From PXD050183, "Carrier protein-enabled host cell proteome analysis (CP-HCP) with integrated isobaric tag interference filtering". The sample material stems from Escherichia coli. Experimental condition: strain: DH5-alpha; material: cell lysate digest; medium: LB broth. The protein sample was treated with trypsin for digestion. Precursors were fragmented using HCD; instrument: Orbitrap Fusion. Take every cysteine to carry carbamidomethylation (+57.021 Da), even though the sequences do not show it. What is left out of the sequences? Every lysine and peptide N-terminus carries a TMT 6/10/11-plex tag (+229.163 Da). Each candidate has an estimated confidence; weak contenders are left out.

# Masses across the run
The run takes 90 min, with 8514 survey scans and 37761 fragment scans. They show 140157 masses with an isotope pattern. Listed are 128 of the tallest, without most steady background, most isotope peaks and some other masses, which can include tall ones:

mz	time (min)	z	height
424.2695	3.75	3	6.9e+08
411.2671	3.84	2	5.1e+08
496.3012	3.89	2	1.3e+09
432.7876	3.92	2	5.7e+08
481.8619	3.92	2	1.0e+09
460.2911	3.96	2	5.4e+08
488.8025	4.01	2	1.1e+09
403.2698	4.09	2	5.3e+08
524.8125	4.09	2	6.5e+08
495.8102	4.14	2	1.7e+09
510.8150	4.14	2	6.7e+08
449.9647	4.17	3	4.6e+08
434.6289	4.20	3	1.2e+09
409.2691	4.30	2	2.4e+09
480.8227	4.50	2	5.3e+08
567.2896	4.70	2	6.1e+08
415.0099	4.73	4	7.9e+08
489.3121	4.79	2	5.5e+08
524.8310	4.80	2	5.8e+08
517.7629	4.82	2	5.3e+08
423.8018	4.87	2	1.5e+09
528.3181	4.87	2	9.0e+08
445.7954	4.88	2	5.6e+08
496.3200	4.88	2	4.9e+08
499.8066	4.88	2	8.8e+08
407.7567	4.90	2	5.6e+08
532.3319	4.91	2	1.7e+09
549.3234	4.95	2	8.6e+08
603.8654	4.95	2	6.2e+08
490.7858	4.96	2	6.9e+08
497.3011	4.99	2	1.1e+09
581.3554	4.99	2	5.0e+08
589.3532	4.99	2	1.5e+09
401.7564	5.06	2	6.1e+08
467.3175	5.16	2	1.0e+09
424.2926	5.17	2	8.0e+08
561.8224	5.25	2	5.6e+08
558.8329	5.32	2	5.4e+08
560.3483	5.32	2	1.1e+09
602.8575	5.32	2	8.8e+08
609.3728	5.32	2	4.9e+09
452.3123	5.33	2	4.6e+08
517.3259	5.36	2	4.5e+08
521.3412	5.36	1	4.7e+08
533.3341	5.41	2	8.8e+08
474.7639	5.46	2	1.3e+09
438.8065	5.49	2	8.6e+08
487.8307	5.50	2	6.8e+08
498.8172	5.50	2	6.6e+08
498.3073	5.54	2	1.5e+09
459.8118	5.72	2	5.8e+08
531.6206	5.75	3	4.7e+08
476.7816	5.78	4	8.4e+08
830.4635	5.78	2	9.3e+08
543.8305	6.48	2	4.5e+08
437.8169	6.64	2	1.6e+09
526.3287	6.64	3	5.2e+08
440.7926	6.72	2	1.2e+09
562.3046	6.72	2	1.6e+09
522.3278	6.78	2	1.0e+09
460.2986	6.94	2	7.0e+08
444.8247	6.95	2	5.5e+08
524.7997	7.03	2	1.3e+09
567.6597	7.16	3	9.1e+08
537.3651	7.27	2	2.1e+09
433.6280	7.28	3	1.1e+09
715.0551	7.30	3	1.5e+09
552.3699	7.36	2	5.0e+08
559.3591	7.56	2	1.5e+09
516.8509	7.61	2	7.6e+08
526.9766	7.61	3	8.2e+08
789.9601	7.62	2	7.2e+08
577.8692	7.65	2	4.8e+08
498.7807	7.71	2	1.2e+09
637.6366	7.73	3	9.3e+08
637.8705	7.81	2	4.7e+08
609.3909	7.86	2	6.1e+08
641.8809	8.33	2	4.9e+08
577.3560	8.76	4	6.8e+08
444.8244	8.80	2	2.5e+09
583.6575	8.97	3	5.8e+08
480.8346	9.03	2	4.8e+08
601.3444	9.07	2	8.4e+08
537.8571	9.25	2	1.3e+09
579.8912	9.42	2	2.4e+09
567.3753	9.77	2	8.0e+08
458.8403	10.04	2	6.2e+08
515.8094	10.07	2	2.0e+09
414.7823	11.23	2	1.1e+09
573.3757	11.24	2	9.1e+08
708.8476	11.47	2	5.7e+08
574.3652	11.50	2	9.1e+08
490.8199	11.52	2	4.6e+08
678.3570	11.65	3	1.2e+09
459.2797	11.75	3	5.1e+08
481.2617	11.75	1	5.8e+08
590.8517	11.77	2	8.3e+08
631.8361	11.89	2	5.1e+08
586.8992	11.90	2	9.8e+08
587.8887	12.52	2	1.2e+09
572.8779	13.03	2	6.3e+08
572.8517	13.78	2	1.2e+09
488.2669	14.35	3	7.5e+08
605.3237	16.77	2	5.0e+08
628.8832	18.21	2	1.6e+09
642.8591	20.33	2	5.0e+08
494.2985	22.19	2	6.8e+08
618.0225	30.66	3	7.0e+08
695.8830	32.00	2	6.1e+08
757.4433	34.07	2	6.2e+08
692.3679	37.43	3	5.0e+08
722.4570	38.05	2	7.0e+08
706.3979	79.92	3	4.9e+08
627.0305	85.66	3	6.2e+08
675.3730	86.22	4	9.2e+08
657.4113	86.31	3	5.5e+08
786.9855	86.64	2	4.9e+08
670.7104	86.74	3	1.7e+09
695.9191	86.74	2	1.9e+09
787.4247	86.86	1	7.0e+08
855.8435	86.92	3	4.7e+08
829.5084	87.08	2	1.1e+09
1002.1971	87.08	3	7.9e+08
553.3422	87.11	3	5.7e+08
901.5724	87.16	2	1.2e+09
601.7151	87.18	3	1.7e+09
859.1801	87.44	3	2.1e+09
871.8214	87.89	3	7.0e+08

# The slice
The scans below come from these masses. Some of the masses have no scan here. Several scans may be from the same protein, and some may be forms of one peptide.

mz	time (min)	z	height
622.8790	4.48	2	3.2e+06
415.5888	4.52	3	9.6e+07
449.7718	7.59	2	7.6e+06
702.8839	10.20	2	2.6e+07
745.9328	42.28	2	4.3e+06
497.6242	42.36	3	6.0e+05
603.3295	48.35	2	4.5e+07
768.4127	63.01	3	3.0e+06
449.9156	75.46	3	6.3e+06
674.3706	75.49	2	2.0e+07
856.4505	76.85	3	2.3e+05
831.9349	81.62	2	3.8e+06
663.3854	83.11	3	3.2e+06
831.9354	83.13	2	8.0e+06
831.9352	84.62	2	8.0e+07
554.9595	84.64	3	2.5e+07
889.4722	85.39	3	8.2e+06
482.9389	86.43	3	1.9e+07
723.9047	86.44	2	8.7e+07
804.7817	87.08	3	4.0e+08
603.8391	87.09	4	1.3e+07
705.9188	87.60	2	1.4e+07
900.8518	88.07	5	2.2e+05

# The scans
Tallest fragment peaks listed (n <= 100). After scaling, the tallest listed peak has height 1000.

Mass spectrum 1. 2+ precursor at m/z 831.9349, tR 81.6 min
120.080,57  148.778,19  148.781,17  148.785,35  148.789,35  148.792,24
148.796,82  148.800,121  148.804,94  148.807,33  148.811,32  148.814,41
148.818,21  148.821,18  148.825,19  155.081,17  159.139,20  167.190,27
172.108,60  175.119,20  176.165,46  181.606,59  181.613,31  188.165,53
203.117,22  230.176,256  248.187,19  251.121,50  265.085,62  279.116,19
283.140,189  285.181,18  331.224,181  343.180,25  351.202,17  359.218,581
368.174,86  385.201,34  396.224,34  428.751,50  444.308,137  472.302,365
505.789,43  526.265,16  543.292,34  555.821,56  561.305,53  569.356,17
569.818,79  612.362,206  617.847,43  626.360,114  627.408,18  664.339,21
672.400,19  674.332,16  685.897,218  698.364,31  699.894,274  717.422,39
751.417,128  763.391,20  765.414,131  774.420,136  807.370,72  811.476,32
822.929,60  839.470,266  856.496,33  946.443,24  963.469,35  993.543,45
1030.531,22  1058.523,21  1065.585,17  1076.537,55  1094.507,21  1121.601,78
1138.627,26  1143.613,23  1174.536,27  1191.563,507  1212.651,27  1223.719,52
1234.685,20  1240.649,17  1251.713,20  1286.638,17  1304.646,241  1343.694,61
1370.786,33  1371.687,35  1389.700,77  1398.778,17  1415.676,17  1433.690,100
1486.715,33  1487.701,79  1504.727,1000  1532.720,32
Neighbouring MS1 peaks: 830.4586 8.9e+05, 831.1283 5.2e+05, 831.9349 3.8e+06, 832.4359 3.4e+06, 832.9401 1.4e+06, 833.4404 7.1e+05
Peak labels: 265.09 y2, 807.37 y7, 963.47 y8, 1094.51 y9, 1191.56 y10, 1304.65 y11, 359.22 b1, 472.30 b2, 569.36 b3, 856.50 b5, 505.79 b7++, 1138.63 b8, 569.82 b8++, 1251.71 b9, 626.36 b9++, 1398.78 b10, 699.89 b10++, 765.41 b11++, 946.44 y8-NH3, 1174.54 y10-NH3, 1286.64 y11-H2O, 839.47 b5-NH3, 993.54 b7-NH3, 1121.60 b8-NH3, 561.31 b8-NH3++, 1234.69 b9-NH3, 617.85 b9-NH3++, 331.22 a1, 444.31 a2, 1223.72 a9, 1370.79 a10, 822.93 prec-H2O++, 155.08 internal PG, 251.12 internal FM-CO, 279.12 internal FM, 283.14 internal PGQ, 385.20 internal PMR, 396.22 internal PGQL, 543.29 internal PGQLF, 674.33 internal PGQLFM, 120.08 immonium F
Top candidate: EIPMRPGQLFMD
Est. probability: 0.99
Source protein: Glutamate decarboxylase beta (gadB, P69911) (or a close relative)

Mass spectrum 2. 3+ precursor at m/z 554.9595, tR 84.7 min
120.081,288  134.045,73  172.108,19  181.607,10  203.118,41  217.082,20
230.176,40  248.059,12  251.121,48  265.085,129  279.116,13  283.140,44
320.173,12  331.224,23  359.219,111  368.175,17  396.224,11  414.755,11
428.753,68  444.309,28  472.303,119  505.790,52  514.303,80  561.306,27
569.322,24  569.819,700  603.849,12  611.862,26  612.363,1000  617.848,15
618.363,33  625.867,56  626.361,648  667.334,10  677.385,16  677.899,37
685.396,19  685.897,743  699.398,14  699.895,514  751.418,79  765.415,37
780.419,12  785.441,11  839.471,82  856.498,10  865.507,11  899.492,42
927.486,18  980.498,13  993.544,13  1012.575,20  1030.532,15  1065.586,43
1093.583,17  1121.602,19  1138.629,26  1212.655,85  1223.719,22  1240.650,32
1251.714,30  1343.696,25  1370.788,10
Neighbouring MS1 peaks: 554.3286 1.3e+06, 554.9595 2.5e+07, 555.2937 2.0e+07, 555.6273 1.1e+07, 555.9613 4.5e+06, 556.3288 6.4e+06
The same neutral mass as scan 1, at another charge, but 3 min later. Shared peaks include that scan's b7++, b8, b8++, b9, b9++, b10++, b11++ and y2.
Peak labels: 134.05 y1, 265.09 y2, 359.22 b1, 472.30 b2, 856.50 b5, 428.75 b5++, 505.79 b7++, 1138.63 b8, 569.82 b8++, 1251.71 b9, 626.36 b9++, 699.90 b10++, 765.42 b11++, 839.47 b5-NH3, 993.54 b7-NH3, 1121.60 b8-NH3, 561.31 b8-NH3++, 617.85 b9-NH3++, 444.31 a2, 1223.72 a9, 251.12 internal FM-CO, 279.12 internal FM, 283.14 internal PGQ, 396.22 internal PGQL, 667.33 internal PMRPGQ, 120.08 immonium F
Top candidate: EIPMRPGQLFMD
Est. probability: 0.99
Source protein: Glutamate decarboxylase beta (gadB, P69911) (or a close relative)

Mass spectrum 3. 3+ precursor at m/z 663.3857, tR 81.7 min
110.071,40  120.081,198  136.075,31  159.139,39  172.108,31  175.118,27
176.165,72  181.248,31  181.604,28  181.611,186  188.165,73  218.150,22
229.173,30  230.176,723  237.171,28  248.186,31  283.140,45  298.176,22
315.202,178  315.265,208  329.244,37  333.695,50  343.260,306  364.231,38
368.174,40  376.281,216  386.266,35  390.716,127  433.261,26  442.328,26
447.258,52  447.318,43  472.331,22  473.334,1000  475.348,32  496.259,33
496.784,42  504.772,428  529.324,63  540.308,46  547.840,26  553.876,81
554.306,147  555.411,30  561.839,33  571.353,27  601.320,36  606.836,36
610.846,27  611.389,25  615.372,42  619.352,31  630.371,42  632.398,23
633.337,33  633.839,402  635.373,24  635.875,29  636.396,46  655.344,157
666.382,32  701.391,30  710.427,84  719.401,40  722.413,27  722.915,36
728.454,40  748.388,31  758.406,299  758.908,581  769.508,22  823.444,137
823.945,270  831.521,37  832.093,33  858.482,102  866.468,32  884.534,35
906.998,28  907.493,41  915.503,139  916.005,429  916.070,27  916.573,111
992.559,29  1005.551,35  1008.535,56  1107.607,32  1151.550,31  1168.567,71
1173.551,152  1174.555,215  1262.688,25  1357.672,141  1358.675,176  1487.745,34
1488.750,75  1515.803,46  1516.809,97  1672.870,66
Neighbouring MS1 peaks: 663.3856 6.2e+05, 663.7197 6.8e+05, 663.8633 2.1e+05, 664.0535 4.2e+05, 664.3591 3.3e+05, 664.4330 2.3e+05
Peak labels: 376.28 y1, 473.33 y2, 237.17 y2++, 719.40 y4, 866.47 y5, 1107.61 y7, 554.31 y7++, 823.44 y12++, 343.26 b1, 571.35 b3, 364.23 b4++, 561.84 b8++, 635.37 b9++, 1515.80 b11, 758.41 b11++, 701.39 y4-H2O, 710.43 b4-NH3, 992.56 b7-NH3, 496.78 b7-NH3++, 315.27 a1, 283.14 internal PGQ, 120.08 immonium F, 635.88 b9++ 13C, 823.95 y12++ 13C
Top candidate: IPMRPGQLFMDPK
Est. probability: 0.99
Source protein: Glutamate decarboxylase beta (gadB, P69911) (or a close relative)

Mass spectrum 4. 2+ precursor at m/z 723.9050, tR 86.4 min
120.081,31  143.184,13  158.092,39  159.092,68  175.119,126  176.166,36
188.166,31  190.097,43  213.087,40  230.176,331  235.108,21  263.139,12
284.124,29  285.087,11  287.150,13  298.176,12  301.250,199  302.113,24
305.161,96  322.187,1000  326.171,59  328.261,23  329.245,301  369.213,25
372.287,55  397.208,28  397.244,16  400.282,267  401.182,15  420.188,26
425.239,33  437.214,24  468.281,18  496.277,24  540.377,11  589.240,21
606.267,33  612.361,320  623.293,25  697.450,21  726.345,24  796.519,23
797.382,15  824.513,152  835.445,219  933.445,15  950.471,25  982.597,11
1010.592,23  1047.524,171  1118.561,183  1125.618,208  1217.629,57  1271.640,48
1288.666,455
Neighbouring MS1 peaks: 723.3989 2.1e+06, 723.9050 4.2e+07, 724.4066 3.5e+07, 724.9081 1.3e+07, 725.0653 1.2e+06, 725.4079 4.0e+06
Peak labels: 175.12 y1, 322.19 y2, 437.21 y3, 623.29 y4, 835.45 y6, 950.47 y7, 1047.52 y8, 1118.56 y9, 612.36 b4, 824.51 b6, 1010.59 b7, 1125.62 b8, 158.09 y1-NH3, 305.16 y2-NH3, 420.19 y3-NH3, 606.27 y4-NH3, 933.45 y7-NH3, 982.60 a7, 213.09 internal PD, 284.12 internal APD, 302.11 internal WD, 326.17 internal PDI, 397.21 internal APDI, 401.18 internal VWD, 425.24 internal PDIV, 726.35 internal PDIVWD, 120.08 immonium F, 159.09 immonium W
Top candidate: VAPDIVWDFR
Est. probability: 0.99
Source protein: Glutamate decarboxylase beta (gadB, P69911) (or a close relative)

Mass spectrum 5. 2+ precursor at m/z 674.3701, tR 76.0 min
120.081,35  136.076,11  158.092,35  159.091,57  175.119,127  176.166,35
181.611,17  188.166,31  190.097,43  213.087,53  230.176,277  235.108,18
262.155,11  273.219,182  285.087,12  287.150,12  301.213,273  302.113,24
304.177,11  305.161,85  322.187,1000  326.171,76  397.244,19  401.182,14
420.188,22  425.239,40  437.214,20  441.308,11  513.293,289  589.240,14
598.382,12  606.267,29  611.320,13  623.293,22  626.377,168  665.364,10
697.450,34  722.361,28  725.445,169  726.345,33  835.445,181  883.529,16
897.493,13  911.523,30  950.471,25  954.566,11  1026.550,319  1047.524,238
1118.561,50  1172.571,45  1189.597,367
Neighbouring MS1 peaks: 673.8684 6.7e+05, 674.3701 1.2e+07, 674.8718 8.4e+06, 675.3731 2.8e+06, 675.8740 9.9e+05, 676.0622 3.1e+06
Compared with scan 4, this peptide measures about 99.07 Da lighter. Shared peaks include that scan's y1, y2, y3, y4, y6, y7 and y8. Shifted by that mass: scan 4's b6 to 725.45 (b5 here), b7 to 911.52 (b6 here), b8 to 1026.55 (b7 here).
Peak labels: 175.12 y1, 322.19 y2, 437.21 y3, 623.29 y4, 722.36 y5, 835.45 y6, 950.47 y7, 1047.52 y8, 626.38 b4, 725.45 b5, 911.52 b6, 1026.55 b7, 158.09 y1-NH3, 304.18 y2-H2O, 305.16 y2-NH3, 420.19 y3-NH3, 606.27 y4-NH3, 883.53 a6, 665.36 prec-H2O++, 213.09 internal PD, 302.11 internal WD, 326.17 internal PDI, 401.18 internal VWD, 425.24 internal PDIV, 611.32 internal PDIVW, 726.35 internal PDIVWD, 120.08 immonium F, 159.09 immonium W
Top candidate: APDIVWDFR
Est. probability: 0.99
Source protein: Glutamate decarboxylase beta (gadB, P69911) (or a close relative)

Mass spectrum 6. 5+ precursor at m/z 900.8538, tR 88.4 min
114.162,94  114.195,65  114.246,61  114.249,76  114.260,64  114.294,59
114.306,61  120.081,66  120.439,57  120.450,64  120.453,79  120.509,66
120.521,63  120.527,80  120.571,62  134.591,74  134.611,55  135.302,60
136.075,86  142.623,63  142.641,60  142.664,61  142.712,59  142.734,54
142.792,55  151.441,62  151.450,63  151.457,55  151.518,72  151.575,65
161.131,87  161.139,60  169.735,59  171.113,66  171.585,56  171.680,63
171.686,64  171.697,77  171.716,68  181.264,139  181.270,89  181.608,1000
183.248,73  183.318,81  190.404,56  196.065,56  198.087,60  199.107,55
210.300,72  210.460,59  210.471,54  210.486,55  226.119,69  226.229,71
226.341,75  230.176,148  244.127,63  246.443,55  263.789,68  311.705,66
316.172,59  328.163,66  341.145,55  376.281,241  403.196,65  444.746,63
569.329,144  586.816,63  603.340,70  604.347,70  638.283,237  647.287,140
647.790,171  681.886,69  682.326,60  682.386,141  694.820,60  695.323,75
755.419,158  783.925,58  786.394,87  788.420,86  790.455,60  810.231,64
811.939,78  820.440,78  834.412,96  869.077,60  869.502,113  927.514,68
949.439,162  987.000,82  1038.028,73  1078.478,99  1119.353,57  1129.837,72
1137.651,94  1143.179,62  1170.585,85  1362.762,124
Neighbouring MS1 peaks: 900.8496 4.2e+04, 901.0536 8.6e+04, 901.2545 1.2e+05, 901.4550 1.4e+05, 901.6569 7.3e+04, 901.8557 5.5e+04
Peak labels: 376.28 y1, 790.46 y5, 927.51 y6, 1137.65 y8, 569.33 y8++, 1362.76 y10, 681.89 y10++, 755.42 y11++, 987.00 y15++, 603.34 b3, 834.41 b5, 949.44 b6, 1078.48 b7, 120.08 immonium F, 136.08 immonium Y
Top candidate: MIEACDENTIGVVPTFGVTYTGNYEFPQPLHDALDK
Est. probability: 0.90
Source protein: Glutamate decarboxylase beta (gadB, P69911) (or a close relative)

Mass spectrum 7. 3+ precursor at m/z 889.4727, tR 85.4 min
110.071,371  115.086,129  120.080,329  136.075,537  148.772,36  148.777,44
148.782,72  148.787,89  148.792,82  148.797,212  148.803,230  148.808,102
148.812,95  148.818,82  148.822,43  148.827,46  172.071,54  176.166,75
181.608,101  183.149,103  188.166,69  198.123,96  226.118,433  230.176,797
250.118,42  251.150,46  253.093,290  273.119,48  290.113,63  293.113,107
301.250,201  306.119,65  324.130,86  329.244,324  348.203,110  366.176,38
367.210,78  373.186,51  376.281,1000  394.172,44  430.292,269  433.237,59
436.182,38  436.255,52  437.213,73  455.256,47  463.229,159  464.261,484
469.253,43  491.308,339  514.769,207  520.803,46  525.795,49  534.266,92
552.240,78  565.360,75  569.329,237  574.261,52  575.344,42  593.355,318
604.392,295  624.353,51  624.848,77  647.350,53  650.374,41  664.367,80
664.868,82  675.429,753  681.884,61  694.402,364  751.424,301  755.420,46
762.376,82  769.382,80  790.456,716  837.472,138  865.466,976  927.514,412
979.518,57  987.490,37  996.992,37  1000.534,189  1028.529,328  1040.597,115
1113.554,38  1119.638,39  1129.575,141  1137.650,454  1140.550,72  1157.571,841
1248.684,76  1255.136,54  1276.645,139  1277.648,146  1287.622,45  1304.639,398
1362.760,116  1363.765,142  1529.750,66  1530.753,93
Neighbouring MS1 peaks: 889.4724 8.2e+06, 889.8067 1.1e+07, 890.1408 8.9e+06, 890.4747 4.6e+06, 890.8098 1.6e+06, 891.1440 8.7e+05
Compared with scan 6, the neutral mass is about 1833.84 Da lighter. Shared peaks include that scan's y1, y5, y6, y8, y8++, y10, y10++ and y11++.
Peak labels: 376.28 y1, 491.31 y2, 604.39 y3, 675.43 y4, 790.46 y5, 927.51 y6, 464.26 y6++, 1040.60 y7, 520.80 y7++, 1137.65 y8, 569.33 y8++, 1362.76 y10, 681.88 y10++, 755.42 y11++, 329.24 b1, 430.29 b2, 593.36 b3, 694.40 b4, 751.42 b5, 865.47 b6, 1028.53 b7, 1157.57 b8, 1304.64 b9, 1529.75 b11, 455.26 y6-H2O++, 1119.64 y8-H2O, 1248.68 y9-NH3, 624.35 y9-H2O++, 624.85 y9-NH3++, 575.34 b3-H2O, 1140.55 b8-NH3, 1287.62 b9-NH3, 987.49 b15-H2O++, 301.25 a1, 565.36 a3, 837.47 a6, 1000.53 a7, 1129.58 a8, 1276.65 a9, 172.07 internal GN, 198.12 internal PQ-CO, 226.12 internal PQ, 251.15 internal LH, 253.09 internal HD, 273.12 internal TGN, 293.11 internal YE, 324.13 internal HDA, 348.20 internal PLH, 366.18 internal LHD, 373.19 internal FPQ, 436.18 internal YTGN, 436.26 internal PQPL, 437.21 internal LHDA, 463.23 internal PLHD, 534.27 internal PLHDA, 647.35 internal PLHDAL, 110.07 immonium H, 120.08 immonium F, 136.08 immonium Y, 1277.65 a9 13C, 1363.77 y10 13C, 1530.75 b11 13C
Top candidate: VTYTGNYEFPQPLHDALDK
Est. probability: 0.99
Source protein: Glutamate decarboxylase beta (gadB, P69911) (or a close relative)

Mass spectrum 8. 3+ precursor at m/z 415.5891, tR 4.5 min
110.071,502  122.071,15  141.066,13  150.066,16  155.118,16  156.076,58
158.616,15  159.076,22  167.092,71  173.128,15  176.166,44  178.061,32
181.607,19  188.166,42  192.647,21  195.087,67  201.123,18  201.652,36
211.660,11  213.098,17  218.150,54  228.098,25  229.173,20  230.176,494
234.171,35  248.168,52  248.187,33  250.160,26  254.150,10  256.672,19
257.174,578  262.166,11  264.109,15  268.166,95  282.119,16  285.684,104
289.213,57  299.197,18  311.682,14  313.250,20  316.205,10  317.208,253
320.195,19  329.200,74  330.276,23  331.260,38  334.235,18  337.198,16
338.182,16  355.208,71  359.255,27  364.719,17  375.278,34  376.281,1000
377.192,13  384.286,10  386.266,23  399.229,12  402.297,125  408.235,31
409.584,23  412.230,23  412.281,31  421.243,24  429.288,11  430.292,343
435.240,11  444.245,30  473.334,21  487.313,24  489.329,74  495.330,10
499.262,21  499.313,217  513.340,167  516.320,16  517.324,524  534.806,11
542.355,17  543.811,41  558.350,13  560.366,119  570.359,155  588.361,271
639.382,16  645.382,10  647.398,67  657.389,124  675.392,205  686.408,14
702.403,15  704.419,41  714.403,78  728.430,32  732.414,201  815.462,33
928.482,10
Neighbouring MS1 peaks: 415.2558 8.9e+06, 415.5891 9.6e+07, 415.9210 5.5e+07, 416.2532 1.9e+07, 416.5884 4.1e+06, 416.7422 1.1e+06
Peak labels: 376.28 y1, 513.34 y2, 257.17 y2++, 570.36 y3, 285.68 y3++, 657.39 y4, 329.20 y4++, 728.43 y5, 364.72 y5++, 815.46 y6, 408.24 y6++, 317.21 b1, 430.29 b2, 517.32 b3, 588.36 b4, 675.39 b5, 732.41 b6, 435.24 b7++, 359.26 y1-NH3, 495.33 y2-H2O, 639.38 y4-H2O, 320.20 y4-H2O++, 399.23 y6-H2O++, 412.28 b2-H2O, 499.31 b3-H2O, 714.40 b6-H2O, 289.21 a1, 402.30 a2, 489.33 a3, 560.37 a4, 647.40 a5, 704.42 a6, 409.58 prec-H2O+++, 141.07 internal SA-H2O, 159.08 internal SA, 167.09 internal GH-CO, 173.13 internal IS-CO, 195.09 internal GH, 201.12 internal IS, 264.11 internal SGH-H2O, 282.12 internal SGH, 110.07 immonium H
Top candidate: SISASGHK
Est. probability: 0.99
Source protein: Glutamate decarboxylase beta (gadB, P69911) (or a close relative)

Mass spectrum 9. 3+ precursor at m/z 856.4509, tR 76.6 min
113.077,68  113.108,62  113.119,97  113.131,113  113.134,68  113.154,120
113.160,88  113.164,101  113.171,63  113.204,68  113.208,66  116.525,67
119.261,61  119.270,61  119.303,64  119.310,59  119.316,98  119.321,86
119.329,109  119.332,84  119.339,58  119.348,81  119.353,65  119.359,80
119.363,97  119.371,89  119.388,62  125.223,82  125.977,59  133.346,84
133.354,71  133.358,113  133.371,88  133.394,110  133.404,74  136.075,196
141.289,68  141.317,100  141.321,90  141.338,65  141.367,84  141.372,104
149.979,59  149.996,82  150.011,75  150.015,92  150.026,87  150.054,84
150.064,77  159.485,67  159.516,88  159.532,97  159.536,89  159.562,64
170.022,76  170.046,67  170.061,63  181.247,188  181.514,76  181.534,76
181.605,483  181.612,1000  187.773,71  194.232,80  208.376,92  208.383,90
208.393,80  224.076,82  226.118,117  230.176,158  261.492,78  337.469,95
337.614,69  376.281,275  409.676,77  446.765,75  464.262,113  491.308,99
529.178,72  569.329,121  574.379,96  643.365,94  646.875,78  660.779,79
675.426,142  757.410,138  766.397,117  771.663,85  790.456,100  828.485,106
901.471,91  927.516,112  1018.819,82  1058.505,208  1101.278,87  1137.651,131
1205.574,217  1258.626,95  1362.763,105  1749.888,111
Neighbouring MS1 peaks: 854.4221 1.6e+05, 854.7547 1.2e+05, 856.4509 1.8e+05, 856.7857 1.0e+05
Compared with scan 7, this peptide measures about 99.07 Da lighter. Shared peaks include that scan's y2, y4, y5, y6, y6++, y8, y8++ and y10. Shifted by that mass: that scan's b6 to 766.40 (b5 here), b8 to 1058.51 (b7 here), b9 to 1205.57 (b8 here).
Peak labels: 376.28 y1, 491.31 y2, 675.43 y4, 790.46 y5, 927.52 y6, 464.26 y6++, 1137.65 y8, 569.33 y8++, 1362.76 y10, 901.47 y13++, 766.40 b5, 1058.51 b7, 1205.57 b8, 136.08 immonium Y
Top candidate: TYTGNYEFPQPLHDALDK
Est. probability: 0.99
Source protein: Glutamate decarboxylase beta (gadB, P69911) (or a close relative)

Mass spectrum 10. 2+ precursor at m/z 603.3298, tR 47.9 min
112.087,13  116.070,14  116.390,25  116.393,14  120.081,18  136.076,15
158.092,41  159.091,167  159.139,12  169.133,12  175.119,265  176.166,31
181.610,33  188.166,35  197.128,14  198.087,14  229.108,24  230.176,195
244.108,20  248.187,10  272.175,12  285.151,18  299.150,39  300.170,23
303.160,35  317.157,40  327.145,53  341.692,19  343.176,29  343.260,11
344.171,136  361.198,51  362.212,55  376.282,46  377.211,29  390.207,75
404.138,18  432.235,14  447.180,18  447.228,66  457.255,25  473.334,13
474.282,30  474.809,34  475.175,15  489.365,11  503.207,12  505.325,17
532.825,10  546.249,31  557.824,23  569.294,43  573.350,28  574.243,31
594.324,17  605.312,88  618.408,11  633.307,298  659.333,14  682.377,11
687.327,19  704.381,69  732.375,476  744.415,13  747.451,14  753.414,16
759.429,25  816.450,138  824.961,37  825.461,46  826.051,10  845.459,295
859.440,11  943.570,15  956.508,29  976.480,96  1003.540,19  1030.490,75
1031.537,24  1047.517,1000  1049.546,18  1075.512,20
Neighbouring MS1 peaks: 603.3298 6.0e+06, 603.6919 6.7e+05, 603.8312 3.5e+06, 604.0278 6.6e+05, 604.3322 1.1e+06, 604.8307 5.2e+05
Peak labels: 175.12 y1, 361.20 y2, 474.28 y3, 573.35 y4, 759.43 y5, 816.45 y6, 390.21 b1, 447.23 b2, 633.31 b3, 732.38 b4, 845.46 b5, 1031.54 b6, 158.09 y1-NH3, 344.17 y2-NH3, 457.26 y3-NH3, 362.21 a1, 605.31 a3, 704.38 a4, 1003.54 a6, 594.32 prec-H2O++, 244.11 internal GW, 272.18 internal IW-CO, 300.17 internal IW, 343.18 internal GWV, 112.09 immonium R-NH3, 159.09 immonium W
Top candidate: CGWVIWR
Est. probability: 0.99
Source protein: Glutamate decarboxylase beta (gadB, P69911) (or a close relative)

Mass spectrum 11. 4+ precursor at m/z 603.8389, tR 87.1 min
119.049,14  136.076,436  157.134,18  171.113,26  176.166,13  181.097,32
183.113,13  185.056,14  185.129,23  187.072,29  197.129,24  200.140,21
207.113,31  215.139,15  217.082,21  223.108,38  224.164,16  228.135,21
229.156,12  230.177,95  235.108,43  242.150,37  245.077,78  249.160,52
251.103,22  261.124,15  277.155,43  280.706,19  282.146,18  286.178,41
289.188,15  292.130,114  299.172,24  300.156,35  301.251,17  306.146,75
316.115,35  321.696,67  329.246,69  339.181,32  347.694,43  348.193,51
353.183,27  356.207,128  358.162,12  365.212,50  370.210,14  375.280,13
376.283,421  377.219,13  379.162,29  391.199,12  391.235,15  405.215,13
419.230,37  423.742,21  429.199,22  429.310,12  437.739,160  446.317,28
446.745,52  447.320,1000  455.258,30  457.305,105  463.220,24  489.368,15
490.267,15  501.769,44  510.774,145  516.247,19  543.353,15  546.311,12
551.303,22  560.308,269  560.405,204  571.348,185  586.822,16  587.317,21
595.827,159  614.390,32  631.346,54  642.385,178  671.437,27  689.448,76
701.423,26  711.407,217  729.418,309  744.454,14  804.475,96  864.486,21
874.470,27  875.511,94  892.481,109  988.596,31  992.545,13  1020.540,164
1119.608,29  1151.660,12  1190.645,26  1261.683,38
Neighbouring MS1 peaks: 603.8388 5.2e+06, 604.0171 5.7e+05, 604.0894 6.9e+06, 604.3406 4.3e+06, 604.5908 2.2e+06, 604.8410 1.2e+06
Peak labels: 376.28 y1, 447.32 y2, 224.16 y2++, 560.41 y3, 280.71 y3++, 689.45 y4, 804.48 y5, 875.51 y6, 988.60 y7, 1151.66 y8, 329.25 b1, 457.31 b2, 571.35 b3, 642.39 b4, 729.42 b5, 892.48 b6, 1020.54 b7, 1119.61 b8, 1190.65 b9, 1261.68 b10, 671.44 y4-H2O, 711.41 b5-H2O, 874.47 b6-H2O, 301.25 a1, 429.31 a2, 543.35 a3, 614.39 a4, 701.42 a5, 864.49 a6, 992.55 a7, 157.13 internal LA-CO, 171.11 internal VA, 185.13 internal LA, 187.07 internal AD, 200.14 internal QV-CO, 207.11 internal AY-CO, 217.08 internal DE-CO, 223.11 internal SY-CO, 228.14 internal QV, 235.11 internal AY, 242.15 internal VAA, 245.08 internal DE, 249.16 internal YL-CO, 251.10 internal SY, 277.16 internal YL, 292.13 internal YQ, 299.17 internal QVA, 300.16 internal LAD, 306.15 internal AAY, 316.12 internal ADE, 348.19 internal AYL, 358.16 internal DEI, 370.21 internal QVAA, 405.22 internal VAAY, 419.23 internal AAYL, 136.08 immonium Y
Top candidate: VQNASYQVAAYLADEIAK
Est. probability: 0.99
Source protein: Glutamate decarboxylase beta (gadB, P69911) (or a close relative)

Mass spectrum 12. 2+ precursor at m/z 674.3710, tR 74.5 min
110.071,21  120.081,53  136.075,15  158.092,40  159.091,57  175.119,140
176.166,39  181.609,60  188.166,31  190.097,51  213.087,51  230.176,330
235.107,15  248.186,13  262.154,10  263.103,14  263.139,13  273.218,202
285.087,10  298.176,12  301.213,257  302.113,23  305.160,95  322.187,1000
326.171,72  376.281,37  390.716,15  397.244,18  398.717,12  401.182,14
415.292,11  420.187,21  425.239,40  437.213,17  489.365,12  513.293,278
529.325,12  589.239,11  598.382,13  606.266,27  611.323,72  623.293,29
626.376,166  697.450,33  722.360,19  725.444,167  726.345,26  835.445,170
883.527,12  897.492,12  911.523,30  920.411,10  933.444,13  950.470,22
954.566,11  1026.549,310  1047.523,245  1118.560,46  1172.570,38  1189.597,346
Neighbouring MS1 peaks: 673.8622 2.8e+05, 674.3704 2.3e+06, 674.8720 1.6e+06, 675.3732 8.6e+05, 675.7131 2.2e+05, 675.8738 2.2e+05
The same precursor as scan 5, but 2 min earlier. The peaks in common include that scan's y1, y2, y3, y4, y5, y6, y7 and y8.
Peak labels: 175.12 y1, 322.19 y2, 437.21 y3, 623.29 y4, 722.36 y5, 835.45 y6, 950.47 y7, 1047.52 y8, 626.38 b4, 725.44 b5, 911.52 b6, 1026.55 b7, 158.09 y1-NH3, 305.16 y2-NH3, 420.19 y3-NH3, 606.27 y4-NH3, 933.44 y7-NH3, 883.53 a6, 213.09 internal PD, 235.11 internal DF-CO, 263.10 internal DF, 302.11 internal WD, 326.17 internal PDI, 401.18 internal VWD, 425.24 internal PDIV, 726.35 internal PDIVWD, 120.08 immonium F, 159.09 immonium W
Top candidate: APDIVWDFR
Est. probability: 0.99
Source protein: Glutamate decarboxylase beta (gadB, P69911) (or a close relative)

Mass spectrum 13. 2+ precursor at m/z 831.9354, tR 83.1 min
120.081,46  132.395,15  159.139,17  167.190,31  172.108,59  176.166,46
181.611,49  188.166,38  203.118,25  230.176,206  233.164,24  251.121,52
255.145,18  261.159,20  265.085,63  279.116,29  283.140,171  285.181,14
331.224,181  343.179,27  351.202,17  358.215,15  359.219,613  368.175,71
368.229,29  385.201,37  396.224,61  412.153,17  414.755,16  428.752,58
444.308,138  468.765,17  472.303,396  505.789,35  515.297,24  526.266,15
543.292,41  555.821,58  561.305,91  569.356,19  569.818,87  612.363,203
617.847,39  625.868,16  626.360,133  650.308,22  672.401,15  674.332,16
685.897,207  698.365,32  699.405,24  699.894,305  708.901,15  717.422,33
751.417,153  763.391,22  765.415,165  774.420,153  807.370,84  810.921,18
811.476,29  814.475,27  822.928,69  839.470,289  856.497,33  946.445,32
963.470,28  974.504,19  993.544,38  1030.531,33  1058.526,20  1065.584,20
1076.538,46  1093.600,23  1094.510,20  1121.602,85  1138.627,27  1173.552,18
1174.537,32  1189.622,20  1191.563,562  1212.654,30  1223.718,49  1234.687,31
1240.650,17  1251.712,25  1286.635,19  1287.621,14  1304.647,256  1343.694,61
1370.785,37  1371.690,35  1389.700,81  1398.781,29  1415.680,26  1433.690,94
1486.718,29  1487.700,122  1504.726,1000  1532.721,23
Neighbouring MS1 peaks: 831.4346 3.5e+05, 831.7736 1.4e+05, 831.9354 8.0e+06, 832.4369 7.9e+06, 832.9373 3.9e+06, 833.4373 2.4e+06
Same neutral mass as scan 2, in a different charge state, but 2 min earlier. Shared peaks include that scan's b7++, b8, b8++, b9, b9++, b10++, b11++ and y2.
Peak labels: 265.09 y2, 412.15 y3, 807.37 y7, 963.47 y8, 1094.51 y9, 1191.56 y10, 1304.65 y11, 359.22 b1, 472.30 b2, 569.36 b3, 856.50 b5, 505.79 b7++, 1138.63 b8, 569.82 b8++, 1251.71 b9, 626.36 b9++, 1398.78 b10, 699.89 b10++, 765.42 b11++, 946.45 y8-NH3, 1173.55 y10-H2O, 1174.54 y10-NH3, 1286.64 y11-H2O, 1287.62 y11-NH3, 839.47 b5-NH3, 468.77 b6-NH3++, 993.54 b7-NH3, 1121.60 b8-NH3, 561.31 b8-NH3++, 1234.69 b9-NH3, 617.85 b9-NH3++, 331.22 a1, 444.31 a2, 1223.72 a9, 1370.79 a10, 822.93 prec-H2O++, 233.16 internal LF-CO, 251.12 internal FM-CO, 261.16 internal LF, 279.12 internal FM, 283.14 internal PGQ, 385.20 internal PMR, 396.22 internal PGQL, 543.29 internal PGQLF, 674.33 internal PGQLFM, 120.08 immonium F
Top candidate: EIPMRPGQLFMD
Est. probability: 0.99
Source protein: Glutamate decarboxylase beta (gadB, P69911) (or a close relative)

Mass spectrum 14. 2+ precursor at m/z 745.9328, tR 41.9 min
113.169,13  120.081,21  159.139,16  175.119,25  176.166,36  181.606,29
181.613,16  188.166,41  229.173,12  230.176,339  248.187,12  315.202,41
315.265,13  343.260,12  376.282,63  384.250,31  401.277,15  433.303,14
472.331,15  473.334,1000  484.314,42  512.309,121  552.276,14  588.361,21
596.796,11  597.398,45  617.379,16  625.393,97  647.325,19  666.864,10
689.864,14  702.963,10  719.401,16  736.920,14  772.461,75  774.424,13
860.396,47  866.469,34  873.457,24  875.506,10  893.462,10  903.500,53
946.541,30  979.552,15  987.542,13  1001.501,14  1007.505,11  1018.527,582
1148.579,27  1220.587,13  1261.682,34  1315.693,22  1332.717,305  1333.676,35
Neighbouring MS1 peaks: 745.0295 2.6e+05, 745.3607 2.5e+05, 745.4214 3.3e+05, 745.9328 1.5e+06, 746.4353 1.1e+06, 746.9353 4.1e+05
Compared with scan 3, this peptide measures about 497.28 Da lighter. Shared peaks include that scan's y1, y2, y4 and y5. Moved by the same mass: scan 3's b11 to 1018.53 (b7 here).
Peak labels: 376.28 y1, 473.33 y2, 588.36 y3, 719.40 y4, 866.47 y5, 979.55 y6, 384.25 b2, 512.31 b3, 625.39 b4, 772.46 b5, 903.50 b6, 1018.53 b7, 1001.50 b7-NH3, 484.31 a3, 597.40 a4, 875.51 a6, 736.92 prec-H2O++, 120.08 immonium F
Top candidate: PGQLFMDPK
Est. probability: 0.99
Source protein: Glutamate decarboxylase beta (gadB, P69911) (or a close relative)

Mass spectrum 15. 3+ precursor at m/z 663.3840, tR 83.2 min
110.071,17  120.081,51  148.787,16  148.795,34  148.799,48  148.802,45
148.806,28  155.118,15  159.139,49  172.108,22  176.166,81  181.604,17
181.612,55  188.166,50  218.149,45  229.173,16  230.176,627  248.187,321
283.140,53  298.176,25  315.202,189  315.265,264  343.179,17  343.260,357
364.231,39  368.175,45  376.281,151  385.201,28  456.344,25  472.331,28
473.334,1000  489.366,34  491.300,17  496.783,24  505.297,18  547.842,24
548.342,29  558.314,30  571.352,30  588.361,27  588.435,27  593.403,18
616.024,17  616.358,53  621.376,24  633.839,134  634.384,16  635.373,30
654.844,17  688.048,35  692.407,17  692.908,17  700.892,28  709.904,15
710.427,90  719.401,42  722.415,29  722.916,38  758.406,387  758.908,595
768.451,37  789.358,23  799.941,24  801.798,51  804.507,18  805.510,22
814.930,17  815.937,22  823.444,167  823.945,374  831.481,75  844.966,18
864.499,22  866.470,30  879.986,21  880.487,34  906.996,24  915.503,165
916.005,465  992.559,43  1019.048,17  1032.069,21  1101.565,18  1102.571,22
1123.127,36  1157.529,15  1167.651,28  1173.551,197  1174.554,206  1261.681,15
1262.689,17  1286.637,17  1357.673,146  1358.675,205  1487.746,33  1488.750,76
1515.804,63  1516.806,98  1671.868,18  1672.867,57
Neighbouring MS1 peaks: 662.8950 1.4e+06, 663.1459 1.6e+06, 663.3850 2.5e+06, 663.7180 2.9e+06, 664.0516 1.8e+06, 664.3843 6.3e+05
Same precursor as scan 3, but 2 min later. The peaks in common include scan 3's b9++, b11, b11++, y1, y2, y4, y5 and y12++.
Peak labels: 376.28 y1, 473.33 y2, 588.36 y3, 719.40 y4, 866.47 y5, 1261.68 y9, 823.44 y12++, 343.26 b1, 571.35 b3, 364.23 b4++, 505.30 b7++, 635.37 b9++, 700.89 b10++, 1515.80 b11, 758.41 b11++, 814.93 y12-NH3++, 710.43 b4-NH3, 864.50 b6-NH3, 992.56 b7-NH3, 496.78 b7-NH3++, 315.27 a1, 283.14 internal PGQ, 385.20 internal PMR, 120.08 immonium F, 758.91 b11++ 13C, 1262.69 y9 13C, 1516.81 b11 13C
Top candidate: IPMRPGQLFMDPK
Est. probability: 0.99
Source protein: Glutamate decarboxylase beta (gadB, P69911) (or a close relative)

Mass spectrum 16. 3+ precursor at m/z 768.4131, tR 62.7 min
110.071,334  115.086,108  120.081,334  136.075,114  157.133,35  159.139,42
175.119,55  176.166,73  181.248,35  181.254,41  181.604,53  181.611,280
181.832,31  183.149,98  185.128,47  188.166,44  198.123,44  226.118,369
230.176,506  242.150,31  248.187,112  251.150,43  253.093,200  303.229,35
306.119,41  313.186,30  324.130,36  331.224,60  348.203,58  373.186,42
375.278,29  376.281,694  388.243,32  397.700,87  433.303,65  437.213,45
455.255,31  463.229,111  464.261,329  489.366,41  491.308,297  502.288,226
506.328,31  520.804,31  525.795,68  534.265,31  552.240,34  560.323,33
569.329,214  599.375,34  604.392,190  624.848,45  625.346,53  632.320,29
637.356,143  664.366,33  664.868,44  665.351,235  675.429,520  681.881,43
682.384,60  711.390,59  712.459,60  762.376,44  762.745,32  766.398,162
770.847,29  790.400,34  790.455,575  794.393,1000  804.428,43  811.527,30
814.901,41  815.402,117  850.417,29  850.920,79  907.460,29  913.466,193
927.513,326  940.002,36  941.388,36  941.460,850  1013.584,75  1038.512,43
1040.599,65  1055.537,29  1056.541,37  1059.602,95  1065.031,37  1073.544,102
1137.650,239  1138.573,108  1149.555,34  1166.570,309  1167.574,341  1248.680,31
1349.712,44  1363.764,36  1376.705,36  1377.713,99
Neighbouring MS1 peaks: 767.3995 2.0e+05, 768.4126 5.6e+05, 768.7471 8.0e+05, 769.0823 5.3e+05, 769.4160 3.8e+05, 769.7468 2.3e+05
Relative to scan 9, the neutral mass is about 264.11 Da lighter. Shared peaks include scan 9's y1, y2, y4, y5, y6, y6++, y8 and y8++. Moved by the same mass: scan 9's b5 to 502.29 (b3 here), b7 to 794.39 (b5 here), b8 to 941.46 (b6 here).
Peak labels: 376.28 y1, 491.31 y2, 604.39 y3, 675.43 y4, 790.46 y5, 927.51 y6, 464.26 y6++, 1040.60 y7, 520.80 y7++, 1137.65 y8, 569.33 y8++, 681.88 y10++, 331.22 b1, 388.24 b2, 502.29 b3, 665.35 b4, 794.39 b5, 941.46 b6, 1038.51 b7, 1166.57 b8, 1376.71 b10, 814.90 b12++, 850.42 b13++, 455.26 y6-H2O++, 560.32 y8-H2O++, 1248.68 y9-NH3, 624.85 y9-NH3++, 1149.56 b8-NH3, 303.23 a1, 637.36 a4, 766.40 a5, 913.47 a6, 1138.57 a8, 762.75 prec-NH3+++, 157.13 internal AL-CO, 185.13 internal AL, 198.12 internal PQ-CO, 226.12 internal PQ, 251.15 internal LH, 253.09 internal HD, 324.13 internal HDA, 348.20 internal PLH, 373.19 internal FPQ, 437.21 internal LHDA, 463.23 internal PLHD, 110.07 immonium H, 120.08 immonium F, 136.08 immonium Y, 625.35 y9-NH3++ 13C, 682.38 y10++ 13C, 1167.57 b8 13C
Top candidate: TGNYEFPQPLHDALDK
Est. probability: 0.99
Source protein: Glutamate decarboxylase beta (gadB, P69911) (or a close relative)

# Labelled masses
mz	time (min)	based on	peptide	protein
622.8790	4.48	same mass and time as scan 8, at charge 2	SISASGHK	gadB (or a close relative)
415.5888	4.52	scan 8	SISASGHK	gadB (or a close relative)
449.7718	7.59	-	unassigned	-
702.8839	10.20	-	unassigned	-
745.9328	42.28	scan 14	PGQLFMDPK	gadB (or a close relative)
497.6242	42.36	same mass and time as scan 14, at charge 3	PGQLFMDPK	gadB (or a close relative)
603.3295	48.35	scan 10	CGWVIWR	gadB (or a close relative)
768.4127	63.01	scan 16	TGNYEFPQPLHDALDK	gadB (or a close relative)
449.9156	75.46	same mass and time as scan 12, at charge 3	APDIVWDFR	gadB (or a close relative)
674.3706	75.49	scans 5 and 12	APDIVWDFR	gadB (or a close relative)
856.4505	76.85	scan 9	TYTGNYEFPQPLHDALDK	gadB (or a close relative)
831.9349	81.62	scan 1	EIPMRPGQLFMD	gadB (or a close relative)
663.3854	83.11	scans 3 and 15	IPMRPGQLFMDPK	gadB (or a close relative)
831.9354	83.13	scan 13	EIPMRPGQLFMD	gadB (or a close relative)
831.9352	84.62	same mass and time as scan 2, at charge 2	EIPMRPGQLFMD	gadB (or a close relative)
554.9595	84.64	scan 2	EIPMRPGQLFMD	gadB (or a close relative)
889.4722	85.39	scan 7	VTYTGNYEFPQPLHDALDK	gadB (or a close relative)
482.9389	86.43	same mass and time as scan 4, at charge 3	VAPDIVWDFR	gadB (or a close relative)
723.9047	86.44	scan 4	VAPDIVWDFR	gadB (or a close relative)
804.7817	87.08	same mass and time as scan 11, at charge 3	VQNASYQVAAYLADEIAK	gadB (or a close relative)
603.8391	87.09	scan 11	VQNASYQVAAYLADEIAK	gadB (or a close relative)
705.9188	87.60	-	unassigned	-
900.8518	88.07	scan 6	MIEACDENTIGVVPTFGVTYTGNYEFPQPLHDALDK	gadB (or a close relative)

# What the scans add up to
- Scans 1, 2, 3, 4, 5, 6, 7, 8, 9, 10, 11, 12, 13, 14, 15 and 16: 12 peptides of Glutamate decarboxylase beta (gadB, P69911). These scans cover residues 179-192, 194-229, 254-263, 269-276, 284-290 and 342-359 of its 466 residues. Each could also come from a close relative.